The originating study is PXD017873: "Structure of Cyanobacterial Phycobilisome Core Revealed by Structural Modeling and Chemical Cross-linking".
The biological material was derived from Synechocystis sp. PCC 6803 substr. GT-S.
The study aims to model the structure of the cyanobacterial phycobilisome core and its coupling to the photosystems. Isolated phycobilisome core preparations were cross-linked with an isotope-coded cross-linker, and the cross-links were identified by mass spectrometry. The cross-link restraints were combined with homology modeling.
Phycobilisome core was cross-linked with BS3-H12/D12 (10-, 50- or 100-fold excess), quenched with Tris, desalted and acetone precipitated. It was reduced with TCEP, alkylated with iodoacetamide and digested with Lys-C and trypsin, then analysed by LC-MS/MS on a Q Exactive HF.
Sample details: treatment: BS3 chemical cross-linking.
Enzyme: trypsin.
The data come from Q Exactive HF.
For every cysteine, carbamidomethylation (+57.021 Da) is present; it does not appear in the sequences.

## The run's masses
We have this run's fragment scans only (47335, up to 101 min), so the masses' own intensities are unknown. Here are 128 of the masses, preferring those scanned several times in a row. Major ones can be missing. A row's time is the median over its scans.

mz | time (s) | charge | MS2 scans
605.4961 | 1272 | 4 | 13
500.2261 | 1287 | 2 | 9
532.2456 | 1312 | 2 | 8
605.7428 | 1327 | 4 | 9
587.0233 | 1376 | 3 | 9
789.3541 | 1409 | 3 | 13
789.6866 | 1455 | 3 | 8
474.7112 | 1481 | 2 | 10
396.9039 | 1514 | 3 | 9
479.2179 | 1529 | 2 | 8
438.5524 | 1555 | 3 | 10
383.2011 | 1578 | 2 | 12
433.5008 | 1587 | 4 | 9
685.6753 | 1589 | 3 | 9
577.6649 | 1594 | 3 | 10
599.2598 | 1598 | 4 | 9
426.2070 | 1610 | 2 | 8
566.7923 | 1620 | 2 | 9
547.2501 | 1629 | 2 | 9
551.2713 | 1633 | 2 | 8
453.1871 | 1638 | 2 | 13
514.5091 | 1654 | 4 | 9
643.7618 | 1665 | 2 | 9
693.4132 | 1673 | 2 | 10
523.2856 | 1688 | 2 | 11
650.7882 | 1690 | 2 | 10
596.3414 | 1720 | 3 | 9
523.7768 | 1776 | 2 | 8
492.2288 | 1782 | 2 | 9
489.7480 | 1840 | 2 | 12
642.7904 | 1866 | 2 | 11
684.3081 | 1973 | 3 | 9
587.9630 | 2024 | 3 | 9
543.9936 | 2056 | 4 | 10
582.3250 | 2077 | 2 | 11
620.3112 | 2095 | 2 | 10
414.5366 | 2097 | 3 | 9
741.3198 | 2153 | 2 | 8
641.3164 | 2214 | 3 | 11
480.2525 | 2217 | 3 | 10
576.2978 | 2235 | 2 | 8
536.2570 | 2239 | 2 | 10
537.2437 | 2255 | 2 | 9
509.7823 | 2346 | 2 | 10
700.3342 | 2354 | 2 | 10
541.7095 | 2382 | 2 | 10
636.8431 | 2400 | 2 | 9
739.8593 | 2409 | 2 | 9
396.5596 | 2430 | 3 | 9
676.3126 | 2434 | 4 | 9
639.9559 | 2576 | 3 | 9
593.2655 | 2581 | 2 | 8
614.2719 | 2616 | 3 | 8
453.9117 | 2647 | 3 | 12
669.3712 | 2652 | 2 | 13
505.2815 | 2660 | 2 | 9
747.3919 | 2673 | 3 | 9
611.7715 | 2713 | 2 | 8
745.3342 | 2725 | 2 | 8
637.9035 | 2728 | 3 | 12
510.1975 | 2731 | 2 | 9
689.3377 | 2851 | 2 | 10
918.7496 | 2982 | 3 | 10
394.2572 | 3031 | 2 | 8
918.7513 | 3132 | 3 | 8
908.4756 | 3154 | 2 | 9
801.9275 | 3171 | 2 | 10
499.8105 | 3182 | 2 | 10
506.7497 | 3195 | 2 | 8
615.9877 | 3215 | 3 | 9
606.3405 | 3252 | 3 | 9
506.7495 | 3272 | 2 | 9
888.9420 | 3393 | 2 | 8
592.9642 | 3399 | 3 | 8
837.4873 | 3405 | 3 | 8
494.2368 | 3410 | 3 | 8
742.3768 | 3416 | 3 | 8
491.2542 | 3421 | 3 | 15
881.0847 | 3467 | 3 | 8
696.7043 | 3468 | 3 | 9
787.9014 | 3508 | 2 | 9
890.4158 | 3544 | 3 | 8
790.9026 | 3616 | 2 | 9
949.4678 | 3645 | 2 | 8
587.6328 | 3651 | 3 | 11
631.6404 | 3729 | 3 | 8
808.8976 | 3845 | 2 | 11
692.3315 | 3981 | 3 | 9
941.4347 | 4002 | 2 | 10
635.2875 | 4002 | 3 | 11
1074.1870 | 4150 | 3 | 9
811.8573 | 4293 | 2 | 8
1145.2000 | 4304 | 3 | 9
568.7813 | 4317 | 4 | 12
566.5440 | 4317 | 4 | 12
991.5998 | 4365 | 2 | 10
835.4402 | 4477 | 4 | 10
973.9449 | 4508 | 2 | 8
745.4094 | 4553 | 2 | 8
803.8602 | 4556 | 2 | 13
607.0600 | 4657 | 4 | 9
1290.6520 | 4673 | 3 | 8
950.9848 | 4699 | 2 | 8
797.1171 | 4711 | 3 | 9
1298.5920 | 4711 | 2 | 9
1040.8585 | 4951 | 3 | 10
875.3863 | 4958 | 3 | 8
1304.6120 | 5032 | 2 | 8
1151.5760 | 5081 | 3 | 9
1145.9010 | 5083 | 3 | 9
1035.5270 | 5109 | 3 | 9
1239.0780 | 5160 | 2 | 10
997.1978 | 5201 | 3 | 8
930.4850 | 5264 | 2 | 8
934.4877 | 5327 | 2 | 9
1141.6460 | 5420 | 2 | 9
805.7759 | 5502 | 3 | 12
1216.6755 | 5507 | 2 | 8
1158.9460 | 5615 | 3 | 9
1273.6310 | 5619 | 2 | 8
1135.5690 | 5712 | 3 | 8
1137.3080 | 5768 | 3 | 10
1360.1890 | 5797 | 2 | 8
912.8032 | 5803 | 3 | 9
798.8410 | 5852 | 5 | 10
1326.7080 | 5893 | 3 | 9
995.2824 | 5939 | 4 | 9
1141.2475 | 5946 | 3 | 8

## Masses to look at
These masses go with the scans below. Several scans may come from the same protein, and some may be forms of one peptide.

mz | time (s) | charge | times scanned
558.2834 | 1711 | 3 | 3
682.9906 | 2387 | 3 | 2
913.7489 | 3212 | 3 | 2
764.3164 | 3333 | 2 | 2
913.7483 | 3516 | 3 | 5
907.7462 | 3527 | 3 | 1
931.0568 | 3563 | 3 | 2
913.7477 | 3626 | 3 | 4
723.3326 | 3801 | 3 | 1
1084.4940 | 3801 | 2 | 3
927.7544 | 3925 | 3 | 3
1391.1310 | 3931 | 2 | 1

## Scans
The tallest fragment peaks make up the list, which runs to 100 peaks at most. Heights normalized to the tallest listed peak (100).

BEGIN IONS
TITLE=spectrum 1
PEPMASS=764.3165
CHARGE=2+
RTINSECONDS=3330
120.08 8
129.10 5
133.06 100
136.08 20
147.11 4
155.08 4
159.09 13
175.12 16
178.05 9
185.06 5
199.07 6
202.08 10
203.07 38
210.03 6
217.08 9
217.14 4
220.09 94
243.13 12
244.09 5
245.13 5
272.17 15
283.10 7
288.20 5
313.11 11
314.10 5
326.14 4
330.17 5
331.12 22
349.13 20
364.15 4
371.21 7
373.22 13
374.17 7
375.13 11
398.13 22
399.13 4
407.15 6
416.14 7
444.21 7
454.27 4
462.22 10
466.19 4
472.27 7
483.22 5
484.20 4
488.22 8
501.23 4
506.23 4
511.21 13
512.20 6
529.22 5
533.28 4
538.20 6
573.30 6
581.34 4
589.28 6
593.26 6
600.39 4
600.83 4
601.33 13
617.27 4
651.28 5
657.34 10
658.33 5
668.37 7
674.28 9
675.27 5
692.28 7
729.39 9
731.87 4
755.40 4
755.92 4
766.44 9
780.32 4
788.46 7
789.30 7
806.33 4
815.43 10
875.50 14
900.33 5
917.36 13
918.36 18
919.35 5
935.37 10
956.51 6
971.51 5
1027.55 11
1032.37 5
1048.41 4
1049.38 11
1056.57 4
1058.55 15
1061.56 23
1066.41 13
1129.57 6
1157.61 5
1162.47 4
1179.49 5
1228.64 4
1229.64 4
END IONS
Best match: EGNDLYNEMIESN
Confidence: 99%
From: ATP synthase subunit beta (atpD, P26527)
Peak identities: {"y1": 133.06, "y2": 220.09, "y3": 349.13, "y4": 462.22, "y5": 593.26, "b4": 416.14, "b5": 529.22, "b6": 692.28, "b7": 806.33, "b8": 935.37, "b9": 1066.41, "b10": 1179.49, "y2-H2O": 202.08, "y2-NH3": 203.07, "y3-H2O": 331.12, "y4-H2O": 444.21, "b3-H2O": 283.10, "b4-H2O": 398.13, "b5-H2O": 511.21, "b5-NH3": 512.20, "b6-H2O": 674.28, "b6-NH3": 675.27, "b7-NH3": 789.30, "b8-H2O": 917.36, "b8-NH3": 918.36, "b9-H2O": 1048.41, "b9-NH3": 1049.38, "b10-NH3": 1162.47, "a5": 501.23, "int ES-H2O": 199.07, "int ES": 217.08, "int MI-CO": 217.14, "int IE": 243.13, "int NE": 244.09, "int MI": 245.13, "int IES": 330.17, "int EMI": 374.17, "int NEM": 375.13, "int YNE": 407.15, "int NEMI": 488.22, "int NDLY": 506.23, "int YNEM": 538.20, "immonium Y": 136.08}

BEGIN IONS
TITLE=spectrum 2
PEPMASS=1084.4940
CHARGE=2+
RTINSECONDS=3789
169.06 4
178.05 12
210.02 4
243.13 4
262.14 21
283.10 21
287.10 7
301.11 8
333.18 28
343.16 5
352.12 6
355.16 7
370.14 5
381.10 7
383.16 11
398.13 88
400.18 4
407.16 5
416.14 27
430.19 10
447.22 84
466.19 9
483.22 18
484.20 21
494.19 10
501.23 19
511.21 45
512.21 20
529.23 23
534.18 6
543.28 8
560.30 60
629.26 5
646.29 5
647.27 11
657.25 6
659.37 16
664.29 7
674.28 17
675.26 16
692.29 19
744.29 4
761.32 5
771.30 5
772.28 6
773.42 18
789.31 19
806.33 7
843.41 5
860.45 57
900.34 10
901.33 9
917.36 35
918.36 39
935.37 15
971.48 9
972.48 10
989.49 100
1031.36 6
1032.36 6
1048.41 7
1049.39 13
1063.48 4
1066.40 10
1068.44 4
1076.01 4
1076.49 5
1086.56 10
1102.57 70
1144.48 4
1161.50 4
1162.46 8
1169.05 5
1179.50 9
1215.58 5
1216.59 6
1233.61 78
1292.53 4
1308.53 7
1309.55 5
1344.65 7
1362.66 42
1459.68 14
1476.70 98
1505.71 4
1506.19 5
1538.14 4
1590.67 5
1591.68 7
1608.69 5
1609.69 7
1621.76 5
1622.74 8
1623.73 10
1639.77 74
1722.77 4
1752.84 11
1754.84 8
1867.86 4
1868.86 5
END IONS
Against scan 1, the neutral mass is about 640.35 Da heavier. The peaks in common include that scan's b4, b5, b6, b7, b8, b9 and b10. Moved by the same mass: that scan's y1 to 773.42 (y7 here), y2 to 860.45 (y8 here), y3 to 989.49 (y9 here), y4 to 1102.57 (y10 here), y5 to 1233.61 (y11 here).
Best match: EGNDLYNEMIESNVINADK
Confidence: 99%
From: ATP synthase subunit beta (atpD, P26527)
Peak identities: {"y2": 262.14, "y3": 333.18, "y4": 447.22, "y5": 560.30, "y6": 659.37, "y7": 773.42, "y8": 860.45, "y9": 989.49, "y10": 1102.57, "y11": 1233.61, "y12": 1362.66, "y13": 1476.70, "y14": 1639.77, "y15": 1752.84, "y16": 1867.86, "b3": 301.11, "b4": 416.14, "b5": 529.23, "b6": 692.29, "b7": 806.33, "b8": 935.37, "b9": 1066.40, "b10": 1179.50, "b14": 1608.69, "y4-NH3": 430.19, "y5-NH3": 543.28, "y9-H2O": 971.48, "y11-NH3": 1216.59, "y12-H2O": 1344.65, "y13-NH3": 1459.68, "y14-H2O": 1621.76, "y14-NH3": 1622.74, "b2-H2O": 169.06, "b3-H2O": 283.10, "b4-H2O": 398.13, "b5-H2O": 511.21, "b6-H2O": 674.28, "b6-NH3": 675.26, "b7-NH3": 789.31, "b8-H2O": 917.36, "b9-H2O": 1048.41, "b9-NH3": 1049.39, "b10-NH3": 1162.46, "b14-H2O": 1590.67, "a5": 501.23, "a6": 664.29, "int IE": 243.13, "int GND": 287.10, "int NDL": 343.16, "int GNDL": 400.18, "int YNE": 407.16, "y9-H2O 13C": 972.48, "b14-H2O 13C": 1591.68, "b14 13C": 1609.69, "y14-NH3 13C": 1623.73, "y16 13C": 1868.86}

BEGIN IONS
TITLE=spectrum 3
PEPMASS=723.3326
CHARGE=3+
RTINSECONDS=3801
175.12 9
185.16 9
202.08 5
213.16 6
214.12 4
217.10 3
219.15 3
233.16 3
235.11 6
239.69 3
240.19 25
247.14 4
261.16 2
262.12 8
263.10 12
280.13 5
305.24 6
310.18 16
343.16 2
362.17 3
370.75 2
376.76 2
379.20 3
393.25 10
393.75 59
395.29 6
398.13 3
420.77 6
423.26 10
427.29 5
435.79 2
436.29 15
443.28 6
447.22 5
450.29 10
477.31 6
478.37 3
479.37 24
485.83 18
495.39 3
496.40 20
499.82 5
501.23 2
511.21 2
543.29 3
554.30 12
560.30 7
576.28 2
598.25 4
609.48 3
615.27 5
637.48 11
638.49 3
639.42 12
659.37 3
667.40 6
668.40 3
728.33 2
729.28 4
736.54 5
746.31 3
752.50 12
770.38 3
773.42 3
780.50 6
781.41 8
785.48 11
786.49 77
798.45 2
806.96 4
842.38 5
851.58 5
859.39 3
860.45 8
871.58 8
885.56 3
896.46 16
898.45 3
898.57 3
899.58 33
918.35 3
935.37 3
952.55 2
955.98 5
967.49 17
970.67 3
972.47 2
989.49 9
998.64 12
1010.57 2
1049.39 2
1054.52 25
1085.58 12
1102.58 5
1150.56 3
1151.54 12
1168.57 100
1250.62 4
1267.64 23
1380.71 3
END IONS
The same neutral mass as scan 2, in a different charge state and at about the same time. The peaks in common include that scan's b8, y4, y5, y6, y7, y8, y9 and y10.
Best match: EGNDLYNEMIESNVINADK
Confidence: 90%
From: ATP synthase subunit beta (atpD, P26527)
Peak identities: {"y4": 447.22, "y5": 560.30, "y6": 659.37, "y7": 773.42, "y8": 860.45, "y9": 989.49, "y10": 1102.58, "b8": 935.37, "y9-NH3": 972.47, "b4-H2O": 398.13, "b5-H2O": 511.21, "b8-NH3": 918.35, "b9-NH3": 1049.39}

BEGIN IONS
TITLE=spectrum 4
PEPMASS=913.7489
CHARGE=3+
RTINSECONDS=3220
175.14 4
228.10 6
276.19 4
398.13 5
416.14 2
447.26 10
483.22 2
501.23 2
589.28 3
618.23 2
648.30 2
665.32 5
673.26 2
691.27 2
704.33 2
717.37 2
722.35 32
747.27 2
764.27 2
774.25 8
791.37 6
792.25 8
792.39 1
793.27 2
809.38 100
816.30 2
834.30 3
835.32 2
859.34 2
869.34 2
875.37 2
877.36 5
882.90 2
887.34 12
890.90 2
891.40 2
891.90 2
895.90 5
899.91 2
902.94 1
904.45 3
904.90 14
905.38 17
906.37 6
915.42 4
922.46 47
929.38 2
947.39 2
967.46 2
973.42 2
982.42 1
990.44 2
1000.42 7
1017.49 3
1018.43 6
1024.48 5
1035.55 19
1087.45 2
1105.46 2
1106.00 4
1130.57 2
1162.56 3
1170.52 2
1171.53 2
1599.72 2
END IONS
Best match: EGNDLYNEMIESN[+0.9840]VINADKPEESK
Confidence: 75%
From: ATP synthase subunit beta (atpD, P26527), if the peptide is right
Peak identities: {"y5": 589.28, "y6": 717.37, "y9": 1017.49, "y10": 1130.57, "y16++": 902.94, "y17++": 967.46, "y18++": 1024.48, "y19++": 1106.00, "y20++": 1162.56, "b4": 416.14, "b4-H2O": 398.13}

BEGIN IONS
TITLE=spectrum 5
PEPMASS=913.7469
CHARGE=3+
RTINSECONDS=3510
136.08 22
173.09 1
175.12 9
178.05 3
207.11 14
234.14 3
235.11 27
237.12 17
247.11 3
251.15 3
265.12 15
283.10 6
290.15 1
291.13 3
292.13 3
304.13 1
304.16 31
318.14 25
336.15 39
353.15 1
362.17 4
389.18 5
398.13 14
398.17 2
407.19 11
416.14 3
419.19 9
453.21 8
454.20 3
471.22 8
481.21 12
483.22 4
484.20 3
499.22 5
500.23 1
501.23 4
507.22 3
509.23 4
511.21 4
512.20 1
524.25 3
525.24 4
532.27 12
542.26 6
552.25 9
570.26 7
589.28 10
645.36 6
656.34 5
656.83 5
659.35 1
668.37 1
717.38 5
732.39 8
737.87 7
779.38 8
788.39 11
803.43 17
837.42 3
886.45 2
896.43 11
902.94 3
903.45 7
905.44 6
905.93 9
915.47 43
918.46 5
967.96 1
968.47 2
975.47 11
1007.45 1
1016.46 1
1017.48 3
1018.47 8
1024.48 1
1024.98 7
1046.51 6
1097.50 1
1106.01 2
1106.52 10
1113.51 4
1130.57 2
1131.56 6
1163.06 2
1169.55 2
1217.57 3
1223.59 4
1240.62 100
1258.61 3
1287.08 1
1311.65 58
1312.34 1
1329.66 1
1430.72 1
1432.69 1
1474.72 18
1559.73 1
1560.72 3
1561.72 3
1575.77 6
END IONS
Relative to scan 3, this peptide measures about 571.24 Da heavier. Shifted by that mass: that scan's y4 to 1018.47 (y9 here), y5 to 1131.56 (y10 here), y9 to 1560.72 (y14 here).
Best match: EGNDLYNEMIESNVIN[+0.9840]ADKPEESK
Confidence: 80%
Next best: EGNDLYNEMIESN[+0.9840]VINADKPEESK (5%)
From: ATP synthase subunit beta (atpD, P26527)
Peak identities, assuming the first: {"y2": 234.14, "y5": 589.28, "y6": 717.38, "y8": 903.45, "y9": 1018.47, "y10": 1131.56, "y14": 1560.72, "y15++": 837.42, "y16++": 902.94, "y18++": 1024.48, "y19++": 1106.01, "b4": 416.14, "y3-H2O++": 173.09, "y9-NH3++": 501.23, "y19-NH3++": 1097.50, "b3-H2O": 283.10, "b4-H2O": 398.13, "b5-H2O": 511.21, "b5-NH3": 512.20, "immonium Y": 136.08, "y14 13C": 1561.72}

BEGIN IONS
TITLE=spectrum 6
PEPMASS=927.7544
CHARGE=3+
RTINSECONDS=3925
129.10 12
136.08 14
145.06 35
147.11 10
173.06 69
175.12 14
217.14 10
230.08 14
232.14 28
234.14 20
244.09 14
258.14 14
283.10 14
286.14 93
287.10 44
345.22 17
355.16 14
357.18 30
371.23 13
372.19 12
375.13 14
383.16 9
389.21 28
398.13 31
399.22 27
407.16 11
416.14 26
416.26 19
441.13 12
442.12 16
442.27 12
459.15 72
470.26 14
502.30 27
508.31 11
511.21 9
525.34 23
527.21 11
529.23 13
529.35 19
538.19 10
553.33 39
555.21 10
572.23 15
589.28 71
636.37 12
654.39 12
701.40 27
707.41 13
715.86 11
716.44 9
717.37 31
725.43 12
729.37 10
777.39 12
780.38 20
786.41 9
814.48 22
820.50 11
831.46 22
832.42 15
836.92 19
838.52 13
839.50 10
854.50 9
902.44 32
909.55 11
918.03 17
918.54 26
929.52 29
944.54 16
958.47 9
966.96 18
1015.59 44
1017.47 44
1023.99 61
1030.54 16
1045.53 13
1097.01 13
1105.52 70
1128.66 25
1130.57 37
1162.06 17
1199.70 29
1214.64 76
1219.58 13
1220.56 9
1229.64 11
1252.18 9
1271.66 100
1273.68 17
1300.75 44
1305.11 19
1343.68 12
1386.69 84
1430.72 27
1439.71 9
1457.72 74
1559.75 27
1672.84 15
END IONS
Best match: [+43.0058]-EGNDLYNEMIESNVINADKPEESK
Confidence: 90%
From: ATP synthase subunit beta (atpD, P26527)
Peak identities: {"y1": 147.11, "y2": 234.14, "y5": 589.28, "y6": 717.37, "y9": 1017.47, "y10": 1130.57, "y11": 1229.64, "y12": 1343.68, "y13": 1430.72, "y13++": 715.86, "y14": 1559.75, "y14++": 780.38, "y15": 1672.84, "y15++": 836.92, "y16++": 902.44, "y17++": 966.96, "y18++": 1023.99, "y19++": 1105.52, "y20++": 1162.06, "y21++": 1219.58, "y23++": 1305.11, "b1": 173.06, "b2": 230.08, "b4": 459.15, "b5": 572.23, "y1-H2O": 129.10, "y5-H2O++": 286.14, "b4-H2O": 441.13, "b4-NH3": 442.12, "b5-NH3": 555.21, "a1": 145.06, "int GND": 287.10, "int NEM": 375.13, "int YNE": 407.16, "int YNEM": 538.19, "immonium Y": 136.08}

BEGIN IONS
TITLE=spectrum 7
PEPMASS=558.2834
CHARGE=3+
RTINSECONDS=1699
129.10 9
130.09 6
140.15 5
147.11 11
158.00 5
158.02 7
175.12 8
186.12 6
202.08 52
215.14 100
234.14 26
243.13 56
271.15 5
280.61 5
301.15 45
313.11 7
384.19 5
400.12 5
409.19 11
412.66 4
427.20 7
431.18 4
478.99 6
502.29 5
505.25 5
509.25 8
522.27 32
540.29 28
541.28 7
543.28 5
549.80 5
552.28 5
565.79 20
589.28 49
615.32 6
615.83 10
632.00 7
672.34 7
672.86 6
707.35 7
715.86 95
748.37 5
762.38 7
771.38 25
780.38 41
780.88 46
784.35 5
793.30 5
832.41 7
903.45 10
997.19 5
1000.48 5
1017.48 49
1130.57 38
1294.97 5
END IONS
Against scan 6, this peptide measures about 1108.41 Da lighter. Recurring here: that scan's y1, y2, y5, y9, y10, y13++ and y14++.
Best match: IESNVINADKPEESK
Confidence: 99%
From: ATP synthase subunit beta (atpD, P26527)
Peak identities: {"y1": 147.11, "y2": 234.14, "y5": 589.28, "y7": 832.41, "y8": 903.45, "y9": 1017.48, "y9++": 509.25, "y10": 1130.57, "y10++": 565.79, "y11++": 615.32, "y12++": 672.34, "y13++": 715.86, "y14++": 780.38, "b2": 243.13, "b5": 543.28, "y1-H2O": 129.10, "y1-NH3": 130.09, "y13-NH3++": 707.35, "y14-H2O++": 771.38, "a2": 215.14, "precursor-H2O+++": 552.28, "int SN": 202.08, "int SNV": 301.15, "y14++ 13C": 780.88}

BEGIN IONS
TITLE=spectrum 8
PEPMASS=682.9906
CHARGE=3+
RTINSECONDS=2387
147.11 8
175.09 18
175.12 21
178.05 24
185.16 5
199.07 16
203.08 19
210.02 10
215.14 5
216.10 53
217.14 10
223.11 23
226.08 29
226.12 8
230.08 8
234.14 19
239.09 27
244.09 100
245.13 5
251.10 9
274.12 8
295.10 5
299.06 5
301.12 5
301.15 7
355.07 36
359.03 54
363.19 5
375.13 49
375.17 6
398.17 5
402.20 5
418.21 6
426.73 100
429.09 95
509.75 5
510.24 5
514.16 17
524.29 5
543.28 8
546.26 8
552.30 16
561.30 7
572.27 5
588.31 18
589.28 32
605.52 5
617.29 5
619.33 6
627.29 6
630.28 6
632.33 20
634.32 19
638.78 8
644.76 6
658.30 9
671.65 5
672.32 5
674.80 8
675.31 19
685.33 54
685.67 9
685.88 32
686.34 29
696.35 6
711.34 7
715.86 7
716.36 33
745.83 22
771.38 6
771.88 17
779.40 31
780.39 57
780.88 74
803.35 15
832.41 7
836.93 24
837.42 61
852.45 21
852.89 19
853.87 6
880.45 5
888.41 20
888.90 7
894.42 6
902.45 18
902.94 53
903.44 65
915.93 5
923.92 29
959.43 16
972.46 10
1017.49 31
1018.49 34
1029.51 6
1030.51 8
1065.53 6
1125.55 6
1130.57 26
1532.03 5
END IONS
Compared with scan 7, the neutral mass is about 374.12 Da heavier. Shared peaks include scan 7's y2, y5, y7, y8, y9, y10, y13++ and y14++.
Best match: NEMIESNVINADKPEESK
Confidence: 99%
From: ATP synthase subunit beta (atpD, P26527)
Peak identities: {"y1": 147.11, "y2": 234.14, "y3": 363.19, "y5": 589.28, "y7": 832.41, "y8": 903.44, "y9": 1017.49, "y10": 1130.57, "y13++": 715.86, "y14++": 780.39, "y15++": 836.93, "y16++": 902.45, "b2": 244.09, "b3": 375.13, "y14-H2O++": 771.38, "b2-H2O": 226.08, "a2": 216.10, "int SNV": 301.15, "y14++ 13C": 780.88, "y9 13C": 1018.49}

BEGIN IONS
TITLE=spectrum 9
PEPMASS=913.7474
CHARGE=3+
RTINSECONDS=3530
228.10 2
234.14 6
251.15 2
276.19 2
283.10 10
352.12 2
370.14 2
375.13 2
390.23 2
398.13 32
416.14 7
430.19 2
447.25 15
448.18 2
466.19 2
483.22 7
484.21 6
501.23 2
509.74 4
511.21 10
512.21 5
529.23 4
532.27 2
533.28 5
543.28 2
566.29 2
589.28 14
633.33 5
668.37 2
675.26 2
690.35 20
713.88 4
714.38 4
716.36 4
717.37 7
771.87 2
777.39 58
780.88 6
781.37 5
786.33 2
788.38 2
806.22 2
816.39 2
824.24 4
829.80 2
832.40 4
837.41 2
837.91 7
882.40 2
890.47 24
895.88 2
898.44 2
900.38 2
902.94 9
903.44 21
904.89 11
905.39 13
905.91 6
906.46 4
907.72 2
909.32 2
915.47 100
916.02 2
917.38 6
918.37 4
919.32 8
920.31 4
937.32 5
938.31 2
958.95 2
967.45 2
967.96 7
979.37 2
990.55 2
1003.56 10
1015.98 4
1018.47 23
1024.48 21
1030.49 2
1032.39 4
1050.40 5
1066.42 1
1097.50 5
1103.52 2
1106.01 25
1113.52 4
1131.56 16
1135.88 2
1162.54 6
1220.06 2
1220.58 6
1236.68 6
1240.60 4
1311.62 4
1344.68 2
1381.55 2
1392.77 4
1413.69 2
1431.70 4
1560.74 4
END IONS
Relative to scan 6, this peptide measures about 42.02 Da lighter. The peaks in common include scan 6's y2, y5 and y6.
Best match: EGNDLYNEMIESNVIN[+0.9840]ADKPEESK
Confidence: 99%
From: ATP synthase subunit beta (atpD, P26527)
Peak identities: {"y2": 234.14, "y5": 589.28, "y6": 717.37, "y7": 832.40, "y8": 903.44, "y9": 1018.47, "y9++": 509.74, "y10": 1131.56, "y10++": 566.29, "y12": 1344.68, "y13": 1431.70, "y13++": 716.36, "y14": 1560.74, "y14++": 780.88, "y15++": 837.41, "y16++": 902.94, "y17++": 967.45, "y18++": 1024.48, "y19++": 1106.01, "y20++": 1162.54, "y21++": 1220.06, "b4": 416.14, "b5": 529.23, "b9": 1066.42, "y9-NH3++": 501.23, "y13-H2O": 1413.69, "y14-H2O++": 771.87, "y17-NH3++": 958.95, "y18-NH3++": 1015.98, "y19-NH3++": 1097.50, "b3-H2O": 283.10, "b4-H2O": 398.13, "b5-H2O": 511.21, "b6-NH3": 675.26, "int NEM": 375.13, "int ESNV": 430.19}

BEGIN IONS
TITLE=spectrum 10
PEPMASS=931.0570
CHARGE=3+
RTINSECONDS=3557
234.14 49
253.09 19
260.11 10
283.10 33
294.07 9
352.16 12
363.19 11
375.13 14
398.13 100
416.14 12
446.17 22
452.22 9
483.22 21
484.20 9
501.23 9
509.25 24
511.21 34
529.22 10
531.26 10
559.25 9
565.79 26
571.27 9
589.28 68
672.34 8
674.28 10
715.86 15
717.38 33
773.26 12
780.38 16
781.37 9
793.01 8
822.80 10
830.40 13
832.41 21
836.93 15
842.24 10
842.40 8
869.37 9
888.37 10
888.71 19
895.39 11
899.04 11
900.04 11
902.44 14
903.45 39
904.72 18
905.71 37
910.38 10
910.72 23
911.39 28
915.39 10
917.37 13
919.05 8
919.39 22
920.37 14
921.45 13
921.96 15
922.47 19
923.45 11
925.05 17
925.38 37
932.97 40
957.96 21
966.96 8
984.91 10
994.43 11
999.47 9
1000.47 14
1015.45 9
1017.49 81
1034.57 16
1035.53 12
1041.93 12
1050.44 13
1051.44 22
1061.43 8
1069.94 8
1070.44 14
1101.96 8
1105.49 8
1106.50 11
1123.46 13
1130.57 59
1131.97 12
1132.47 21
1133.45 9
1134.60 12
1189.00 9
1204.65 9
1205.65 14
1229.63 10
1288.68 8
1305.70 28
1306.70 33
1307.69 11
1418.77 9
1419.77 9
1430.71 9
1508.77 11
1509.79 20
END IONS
Relative to scan 6, the neutral mass is about 9.91 Da heavier. Recurring here: scan 6's y9, y10, y11, y13, y13++, y14++, y15++ and y16++.
Best match: EGNDLYNEMIESNVINADKPEESK + an iron(III) ion in place of three protons (+52.911 Da) (site open)
Confidence: 90%
From: ATP synthase subunit beta (atpD, P26527)
Peak identities: {"y2": 234.14, "y3": 363.19, "y5": 589.28, "y6": 717.38, "y7": 832.41, "y8": 903.45, "y8++": 452.22, "y9": 1017.49, "y9++": 509.25, "y10": 1130.57, "y10++": 565.79, "y11": 1229.63, "y12++": 672.34, "y13": 1430.71, "y13++": 715.86, "y14++": 780.38, "y15++": 836.93, "y16++": 902.44, "y18++": 1050.44, "y19++": 1131.97, "b4": 416.14, "b5": 529.22, "y5-H2O": 571.27, "y9-H2O": 999.47, "y9-NH3": 1000.47, "y17-NH3++": 984.91, "y18-NH3++": 1041.93, "y19-NH3++": 1123.46, "b3-H2O": 283.10, "b4-H2O": 398.13, "b5-H2O": 511.21, "b6-H2O": 674.28, "a5": 501.23, "precursor-H2O+++": 925.05, "precursor-NH3+++": 925.38, "y19++ 13C": 1132.47}

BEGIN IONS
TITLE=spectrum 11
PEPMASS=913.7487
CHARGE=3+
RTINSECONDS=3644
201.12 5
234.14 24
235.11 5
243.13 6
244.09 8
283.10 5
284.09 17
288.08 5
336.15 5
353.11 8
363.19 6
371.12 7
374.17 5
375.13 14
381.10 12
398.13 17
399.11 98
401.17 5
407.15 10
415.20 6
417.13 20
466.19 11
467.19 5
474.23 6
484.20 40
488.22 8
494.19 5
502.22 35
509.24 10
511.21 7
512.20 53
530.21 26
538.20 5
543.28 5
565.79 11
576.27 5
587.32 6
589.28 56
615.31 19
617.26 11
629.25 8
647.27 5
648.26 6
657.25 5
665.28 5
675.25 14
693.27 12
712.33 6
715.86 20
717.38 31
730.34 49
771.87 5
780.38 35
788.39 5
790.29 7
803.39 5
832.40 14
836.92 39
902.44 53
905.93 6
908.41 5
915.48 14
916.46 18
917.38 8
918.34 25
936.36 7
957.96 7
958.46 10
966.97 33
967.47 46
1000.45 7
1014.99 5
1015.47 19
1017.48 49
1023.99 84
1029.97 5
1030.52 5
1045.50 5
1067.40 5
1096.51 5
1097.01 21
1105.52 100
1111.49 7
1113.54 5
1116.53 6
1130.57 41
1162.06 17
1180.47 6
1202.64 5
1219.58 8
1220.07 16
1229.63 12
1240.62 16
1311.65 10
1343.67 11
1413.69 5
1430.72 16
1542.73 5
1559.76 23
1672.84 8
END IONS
Same precursor as scan 9, but 2 min later. A modification may sit on another residue here, which would move the fragments between the two sites. The peaks in common include scan 9's y2, y5, y6 and y7.
Best match: EGN[+0.9840]DLYNEMIESNVINADKPEESK
Confidence: 85%
From: ATP synthase subunit beta (atpD, P26527)
Peak identities: {"y2": 234.14, "y3": 363.19, "y5": 589.28, "y6": 717.38, "y7": 832.40, "y9": 1017.48, "y9++": 509.24, "y10": 1130.57, "y10++": 565.79, "y11": 1229.63, "y12": 1343.67, "y13": 1430.72, "y13++": 715.86, "y14": 1559.76, "y14++": 780.38, "y15": 1672.84, "y15++": 836.92, "y16++": 902.44, "y17++": 966.97, "y18++": 1023.99, "y19++": 1105.52, "y20++": 1162.06, "y21++": 1219.58, "b4": 417.13, "b5": 530.21, "b6": 693.27, "b8": 936.36, "b9": 1067.40, "b10": 1180.47, "y9-NH3": 1000.45, "y10-NH3": 1113.54, "y13-NH3": 1413.69, "y14-NH3": 1542.73, "y14-NH3++": 771.87, "y17-H2O++": 957.96, "y17-NH3++": 958.46, "y18-H2O++": 1014.99, "y18-NH3++": 1015.47, "y19-H2O++": 1096.51, "y19-NH3++": 1097.01, "b3-H2O": 284.09, "b4-H2O": 399.11, "b5-H2O": 512.20, "b7-NH3": 790.29, "b8-H2O": 918.34, "a6": 665.28, "int IE": 243.13, "int NE": 244.09, "int GN[+0.9840]D": 288.08, "int EMI": 374.17, "int NEM": 375.13, "int GN[+0.9840]DL": 401.17, "int YNE": 407.15, "int NEMI": 488.22, "int YNEM": 538.20, "y17++ 13C": 967.47, "y21++ 13C": 1220.07}

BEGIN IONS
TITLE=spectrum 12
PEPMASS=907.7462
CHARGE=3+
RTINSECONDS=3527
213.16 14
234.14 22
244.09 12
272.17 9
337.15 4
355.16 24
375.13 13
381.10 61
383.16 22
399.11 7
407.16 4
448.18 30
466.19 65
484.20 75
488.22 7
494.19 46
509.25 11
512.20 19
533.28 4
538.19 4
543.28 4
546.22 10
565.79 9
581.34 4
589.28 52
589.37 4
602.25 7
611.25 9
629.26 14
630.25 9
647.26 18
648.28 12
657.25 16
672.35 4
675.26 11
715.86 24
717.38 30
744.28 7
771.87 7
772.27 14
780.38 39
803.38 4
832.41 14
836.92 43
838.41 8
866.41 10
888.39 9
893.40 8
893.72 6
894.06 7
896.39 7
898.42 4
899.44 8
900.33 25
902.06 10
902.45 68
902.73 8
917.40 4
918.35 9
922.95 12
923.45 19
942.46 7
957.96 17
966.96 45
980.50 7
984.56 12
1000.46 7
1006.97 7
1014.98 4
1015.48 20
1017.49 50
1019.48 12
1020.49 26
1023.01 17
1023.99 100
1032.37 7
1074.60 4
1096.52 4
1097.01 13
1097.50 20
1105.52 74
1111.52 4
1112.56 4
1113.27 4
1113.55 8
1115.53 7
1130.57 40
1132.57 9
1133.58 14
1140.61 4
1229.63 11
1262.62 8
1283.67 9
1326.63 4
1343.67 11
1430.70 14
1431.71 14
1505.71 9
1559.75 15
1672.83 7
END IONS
Relative to scan 9, this peptide measures about 18.00 Da lighter. Recurring here: scan 9's y2, y5, y6 and y7.
Best match: EGN[-17.0265]DLYNEMIESNVINADKPEESK
Confidence: 70%
From: ATP synthase subunit beta (atpD, P26527), if the peptide is right
Peak identities: {"y2": 234.14, "y5": 589.28, "y6": 717.38, "y7": 832.41, "y9": 1017.49, "y9++": 509.25, "y10": 1130.57, "y10++": 565.79, "y11": 1229.63, "y12": 1343.67, "y12++": 672.35, "y13": 1430.70, "y13++": 715.86, "y14": 1559.75, "y14++": 780.38, "y15": 1672.83, "y15++": 836.92, "y16++": 902.45, "y17++": 966.96, "y18++": 1023.99, "y19++": 1105.52, "b4": 399.11, "b5": 512.20, "b6": 675.26, "b8": 918.35, "y9-NH3": 1000.46, "y10-H2O": 1112.56, "y10-NH3": 1113.55, "y12-NH3": 1326.63, "y14-NH3++": 771.87, "y17-H2O++": 957.96, "y18-H2O++": 1014.98, "y18-NH3++": 1015.48, "y19-H2O++": 1096.52, "y19-NH3++": 1097.01, "b4-H2O": 381.10, "b5-H2O": 494.19, "b6-H2O": 657.25, "b7-NH3": 772.27, "b8-H2O": 900.33, "b9-NH3": 1032.37, "a5": 484.20, "a6": 647.26, "precursor-NH3+++": 902.06, "int VI": 213.16, "int NE": 244.09, "int NEM": 375.13, "int GN[-17.0265]DL": 383.16, "int YNE": 407.16, "int NEMI": 488.22, "int YNEM": 538.19, "y13 13C": 1431.71}

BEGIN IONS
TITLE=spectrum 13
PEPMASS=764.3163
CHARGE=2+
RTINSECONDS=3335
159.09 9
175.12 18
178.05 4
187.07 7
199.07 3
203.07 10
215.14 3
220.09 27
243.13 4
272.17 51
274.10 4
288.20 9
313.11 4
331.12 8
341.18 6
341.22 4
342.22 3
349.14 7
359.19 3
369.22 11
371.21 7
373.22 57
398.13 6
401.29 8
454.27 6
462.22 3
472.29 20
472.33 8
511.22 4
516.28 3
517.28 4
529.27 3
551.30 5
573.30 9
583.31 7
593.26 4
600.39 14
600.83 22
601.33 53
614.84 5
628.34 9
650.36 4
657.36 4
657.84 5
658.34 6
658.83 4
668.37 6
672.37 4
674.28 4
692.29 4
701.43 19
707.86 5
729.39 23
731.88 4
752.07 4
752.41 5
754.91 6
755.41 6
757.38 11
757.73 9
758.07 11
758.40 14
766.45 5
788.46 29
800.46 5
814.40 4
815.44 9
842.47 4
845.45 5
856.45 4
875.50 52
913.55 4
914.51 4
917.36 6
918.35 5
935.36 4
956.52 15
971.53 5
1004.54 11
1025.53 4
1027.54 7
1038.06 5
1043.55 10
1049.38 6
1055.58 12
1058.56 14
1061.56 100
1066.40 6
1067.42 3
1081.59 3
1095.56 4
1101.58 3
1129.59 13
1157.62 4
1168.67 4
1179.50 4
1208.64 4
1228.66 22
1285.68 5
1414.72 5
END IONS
Same precursor as scan 1 and at about the same time. Shared peaks include that scan's b6, b10, y2, y3, y4 and y5.
Best match: EGNDLYNEMIESN
Confidence: 90%
From: ATP synthase subunit beta (atpD, P26527)
Peak identities: {"y2": 220.09, "y3": 349.14, "y4": 462.22, "y5": 593.26, "b2": 187.07, "b6": 692.29, "b10": 1179.50, "y2-NH3": 203.07, "y3-H2O": 331.12, "b4-H2O": 398.13, "b5-H2O": 511.22, "b6-H2O": 674.28, "b8-H2O": 917.36, "b8-NH3": 918.35, "b9-NH3": 1049.38}

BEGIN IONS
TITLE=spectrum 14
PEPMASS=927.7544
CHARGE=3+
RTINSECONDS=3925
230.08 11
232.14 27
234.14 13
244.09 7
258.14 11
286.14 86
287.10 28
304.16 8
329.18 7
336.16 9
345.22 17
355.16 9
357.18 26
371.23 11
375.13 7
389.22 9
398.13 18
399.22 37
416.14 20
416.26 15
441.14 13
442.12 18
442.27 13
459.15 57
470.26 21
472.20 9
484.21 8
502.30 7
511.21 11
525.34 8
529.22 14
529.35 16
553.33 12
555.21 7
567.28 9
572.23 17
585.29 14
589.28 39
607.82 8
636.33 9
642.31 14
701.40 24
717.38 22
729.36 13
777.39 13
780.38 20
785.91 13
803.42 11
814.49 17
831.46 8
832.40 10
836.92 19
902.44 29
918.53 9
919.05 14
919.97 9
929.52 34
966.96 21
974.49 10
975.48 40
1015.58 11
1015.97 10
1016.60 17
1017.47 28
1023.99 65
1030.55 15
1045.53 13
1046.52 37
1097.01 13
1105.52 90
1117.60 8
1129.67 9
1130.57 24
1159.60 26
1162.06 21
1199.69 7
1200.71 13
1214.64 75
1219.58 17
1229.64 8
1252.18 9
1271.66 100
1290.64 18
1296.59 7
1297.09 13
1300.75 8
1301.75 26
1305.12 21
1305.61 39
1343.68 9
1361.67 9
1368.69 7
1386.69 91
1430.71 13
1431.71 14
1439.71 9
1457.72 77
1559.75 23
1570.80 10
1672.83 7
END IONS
Same precursor as scan 6 and at about the same time. Shared peaks include that scan's y15++, y16++, y17++, y18++, y19++, y20++, y21++ and y23++.
Best match: [+43.0058]-EGNDLYNEMIESNVINADKPEESK
Confidence: 85%
From: ATP synthase subunit beta (atpD, P26527)
Peak identities: {"y2": 234.14, "y5": 589.28, "y6": 717.38, "y7": 832.40, "y9": 1017.47, "y10": 1130.57, "y11": 1229.64, "y12": 1343.68, "y13": 1430.71, "y14": 1559.75, "y14++": 780.38, "y15": 1672.83, "y15++": 836.92, "y16++": 902.44, "y17++": 966.96, "y18++": 1023.99, "y19++": 1105.52, "y20++": 1162.06, "y21++": 1219.58, "y23++": 1305.12, "b2": 230.08, "b4": 459.15, "b5": 572.23, "y5-H2O++": 286.14, "y23-NH3++": 1296.59, "b4-H2O": 441.14, "b4-NH3": 442.12, "b5-NH3": 555.21, "int GND": 287.10, "int NEM": 375.13, "y23-NH3++ 13C": 1297.09, "y13 13C": 1431.71}

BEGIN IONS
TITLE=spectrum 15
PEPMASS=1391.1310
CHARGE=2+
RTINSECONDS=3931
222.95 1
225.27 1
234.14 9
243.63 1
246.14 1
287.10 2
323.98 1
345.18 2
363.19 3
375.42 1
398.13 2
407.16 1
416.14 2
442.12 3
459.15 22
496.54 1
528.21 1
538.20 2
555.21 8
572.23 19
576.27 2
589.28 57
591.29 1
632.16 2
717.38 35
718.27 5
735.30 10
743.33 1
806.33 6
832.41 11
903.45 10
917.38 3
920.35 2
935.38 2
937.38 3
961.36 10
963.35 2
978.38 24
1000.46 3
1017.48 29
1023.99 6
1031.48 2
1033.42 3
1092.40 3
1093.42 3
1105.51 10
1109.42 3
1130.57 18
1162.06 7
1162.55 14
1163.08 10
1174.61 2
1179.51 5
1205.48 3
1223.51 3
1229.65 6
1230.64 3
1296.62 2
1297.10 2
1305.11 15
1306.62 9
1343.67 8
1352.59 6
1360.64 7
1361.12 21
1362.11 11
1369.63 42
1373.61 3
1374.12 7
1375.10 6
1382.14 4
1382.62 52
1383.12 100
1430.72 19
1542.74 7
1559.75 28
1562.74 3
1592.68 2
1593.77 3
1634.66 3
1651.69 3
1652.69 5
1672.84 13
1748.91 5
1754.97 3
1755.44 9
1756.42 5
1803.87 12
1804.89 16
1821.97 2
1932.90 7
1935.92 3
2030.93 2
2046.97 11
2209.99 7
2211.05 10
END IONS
The same neutral mass as scan 6, at another charge and at about the same time. Shared peaks include scan 6's y12, y13, y14, y15, y18++, y19++, y20++ and y23++.
Best match: [+43.0058]-EGNDLYNEMIESNVINADKPEESK
Confidence: 85%
From: ATP synthase subunit beta (atpD, P26527)
Peak identities: {"y2": 234.14, "y3": 363.19, "y5": 589.28, "y6": 717.38, "y7": 832.41, "y8": 903.45, "y9": 1017.48, "y10": 1130.57, "y11": 1229.65, "y12": 1343.67, "y13": 1430.72, "y14": 1559.75, "y15": 1672.84, "y16": 1803.87, "y17": 1932.90, "y18": 2046.97, "y18++": 1023.99, "y19++": 1105.51, "y20++": 1162.06, "y23++": 1305.11, "b4": 459.15, "b5": 572.23, "b6": 735.30, "b8": 978.38, "b9": 1109.42, "b14": 1651.69, "y3-H2O": 345.18, "y9-NH3": 1000.46, "y14-NH3": 1542.74, "b4-NH3": 442.12, "b5-NH3": 555.21, "b6-NH3": 718.27, "b8-NH3": 961.36, "b9-NH3": 1092.40, "b10-NH3": 1205.48, "b14-NH3": 1634.66, "precursor-H2O++": 1382.14, "precursor-NH3++": 1382.62, "int GND": 287.10, "int YNE": 407.16, "int YNEM": 538.20, "y20++ 13C": 1162.55, "precursor-NH3++ 13C": 1383.12, "b14 13C": 1652.69}

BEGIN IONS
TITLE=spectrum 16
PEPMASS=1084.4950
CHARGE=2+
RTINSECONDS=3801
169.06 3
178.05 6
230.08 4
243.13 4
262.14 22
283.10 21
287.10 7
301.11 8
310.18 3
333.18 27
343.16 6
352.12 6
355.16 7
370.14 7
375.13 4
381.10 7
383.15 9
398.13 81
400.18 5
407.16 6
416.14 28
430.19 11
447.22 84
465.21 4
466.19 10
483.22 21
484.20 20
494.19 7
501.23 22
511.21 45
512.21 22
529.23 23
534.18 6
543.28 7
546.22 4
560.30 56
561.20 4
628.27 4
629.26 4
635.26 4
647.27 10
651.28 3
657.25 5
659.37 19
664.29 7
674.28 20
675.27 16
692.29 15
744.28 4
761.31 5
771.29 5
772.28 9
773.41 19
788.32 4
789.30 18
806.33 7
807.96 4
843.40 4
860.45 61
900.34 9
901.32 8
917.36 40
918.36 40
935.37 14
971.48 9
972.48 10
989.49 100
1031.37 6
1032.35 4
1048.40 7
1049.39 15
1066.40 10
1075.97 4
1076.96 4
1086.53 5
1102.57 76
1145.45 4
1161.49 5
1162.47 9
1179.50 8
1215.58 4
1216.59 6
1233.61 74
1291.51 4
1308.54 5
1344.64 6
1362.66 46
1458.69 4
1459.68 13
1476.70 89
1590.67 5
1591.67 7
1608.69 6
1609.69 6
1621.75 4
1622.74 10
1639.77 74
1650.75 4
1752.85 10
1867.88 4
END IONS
The same neutral mass as scan 3, at another charge and at about the same time. The peaks in common include that scan's b8, y4, y5, y6, y7, y8, y9 and y10.
Best match: EGNDLYNEMIESNVINADK
Confidence: 99%
From: ATP synthase subunit beta (atpD, P26527)
Peak identities: {"y2": 262.14, "y3": 333.18, "y4": 447.22, "y5": 560.30, "y6": 659.37, "y7": 773.41, "y8": 860.45, "y9": 989.49, "y10": 1102.57, "y11": 1233.61, "y12": 1362.66, "y13": 1476.70, "y14": 1639.77, "y15": 1752.85, "y16": 1867.88, "b3": 301.11, "b4": 416.14, "b5": 529.23, "b6": 692.29, "b7": 806.33, "b8": 935.37, "b10": 1179.50, "b11": 1308.54, "b14": 1608.69, "y4-NH3": 430.19, "y5-NH3": 543.28, "y9-H2O": 971.48, "y11-NH3": 1216.59, "y12-H2O": 1344.64, "y13-H2O": 1458.69, "y13-NH3": 1459.68, "y14-H2O": 1621.75, "y14-NH3": 1622.74, "b2-H2O": 169.06, "b3-H2O": 283.10, "b4-H2O": 398.13, "b5-H2O": 511.21, "b6-H2O": 674.28, "b6-NH3": 675.27, "b7-H2O": 788.32, "b7-NH3": 789.30, "b8-H2O": 917.36, "b9-H2O": 1048.40, "b9-NH3": 1049.39, "b10-H2O": 1161.49, "b10-NH3": 1162.47, "b11-NH3": 1291.51, "b14-H2O": 1590.67, "b14-NH3": 1591.67, "a5": 501.23, "a6": 664.29, "int ND": 230.08, "int IE": 243.13, "int GND": 287.10, "int NDL": 343.16, "int NEM": 375.13, "int GNDL": 400.18, "int YNE": 407.16, "y9-H2O 13C": 972.48, "b14 13C": 1609.69}

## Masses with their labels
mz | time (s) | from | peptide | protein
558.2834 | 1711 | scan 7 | IESNVINADKPEESK | atpD
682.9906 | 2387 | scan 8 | NEMIESNVINADKPEESK | atpD
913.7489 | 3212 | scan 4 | EGNDLYNEMIESN[+0.9840]VINADKPEESK (uncertain) | atpD, if the peptide is right
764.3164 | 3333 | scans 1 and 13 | EGNDLYNEMIESN | atpD
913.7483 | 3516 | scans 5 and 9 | EGNDLYNEMIESNVIN[+0.9840]ADKPEESK | atpD
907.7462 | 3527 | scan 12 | EGN[-17.0265]DLYNEMIESNVINADKPEESK (uncertain) | atpD, if the peptide is right
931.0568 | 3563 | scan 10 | EGNDLYNEMIESNVINADKPEESK, carrying an iron(III) ion in place of three protons (+52.911 Da) at an undetermined site | atpD
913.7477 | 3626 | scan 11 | EGN[+0.9840]DLYNEMIESNVINADKPEESK | atpD
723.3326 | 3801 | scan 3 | EGNDLYNEMIESNVINADK | atpD
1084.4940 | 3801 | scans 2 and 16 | EGNDLYNEMIESNVINADK | atpD
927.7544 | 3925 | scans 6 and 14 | [+43.0058]-EGNDLYNEMIESNVINADKPEESK | atpD
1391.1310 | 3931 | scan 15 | [+43.0058]-EGNDLYNEMIESNVINADKPEESK | atpD

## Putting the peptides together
- Scans 1, 2, 3, 5, 6, 7, 8, 9, 10, 11, 13, 14, 15 and 16: 5 peptides of ATP synthase subunit beta (atpD, P26527). These scans cover residues 198-221 of its 483 residues. Scans 4 and 12 may belong here too.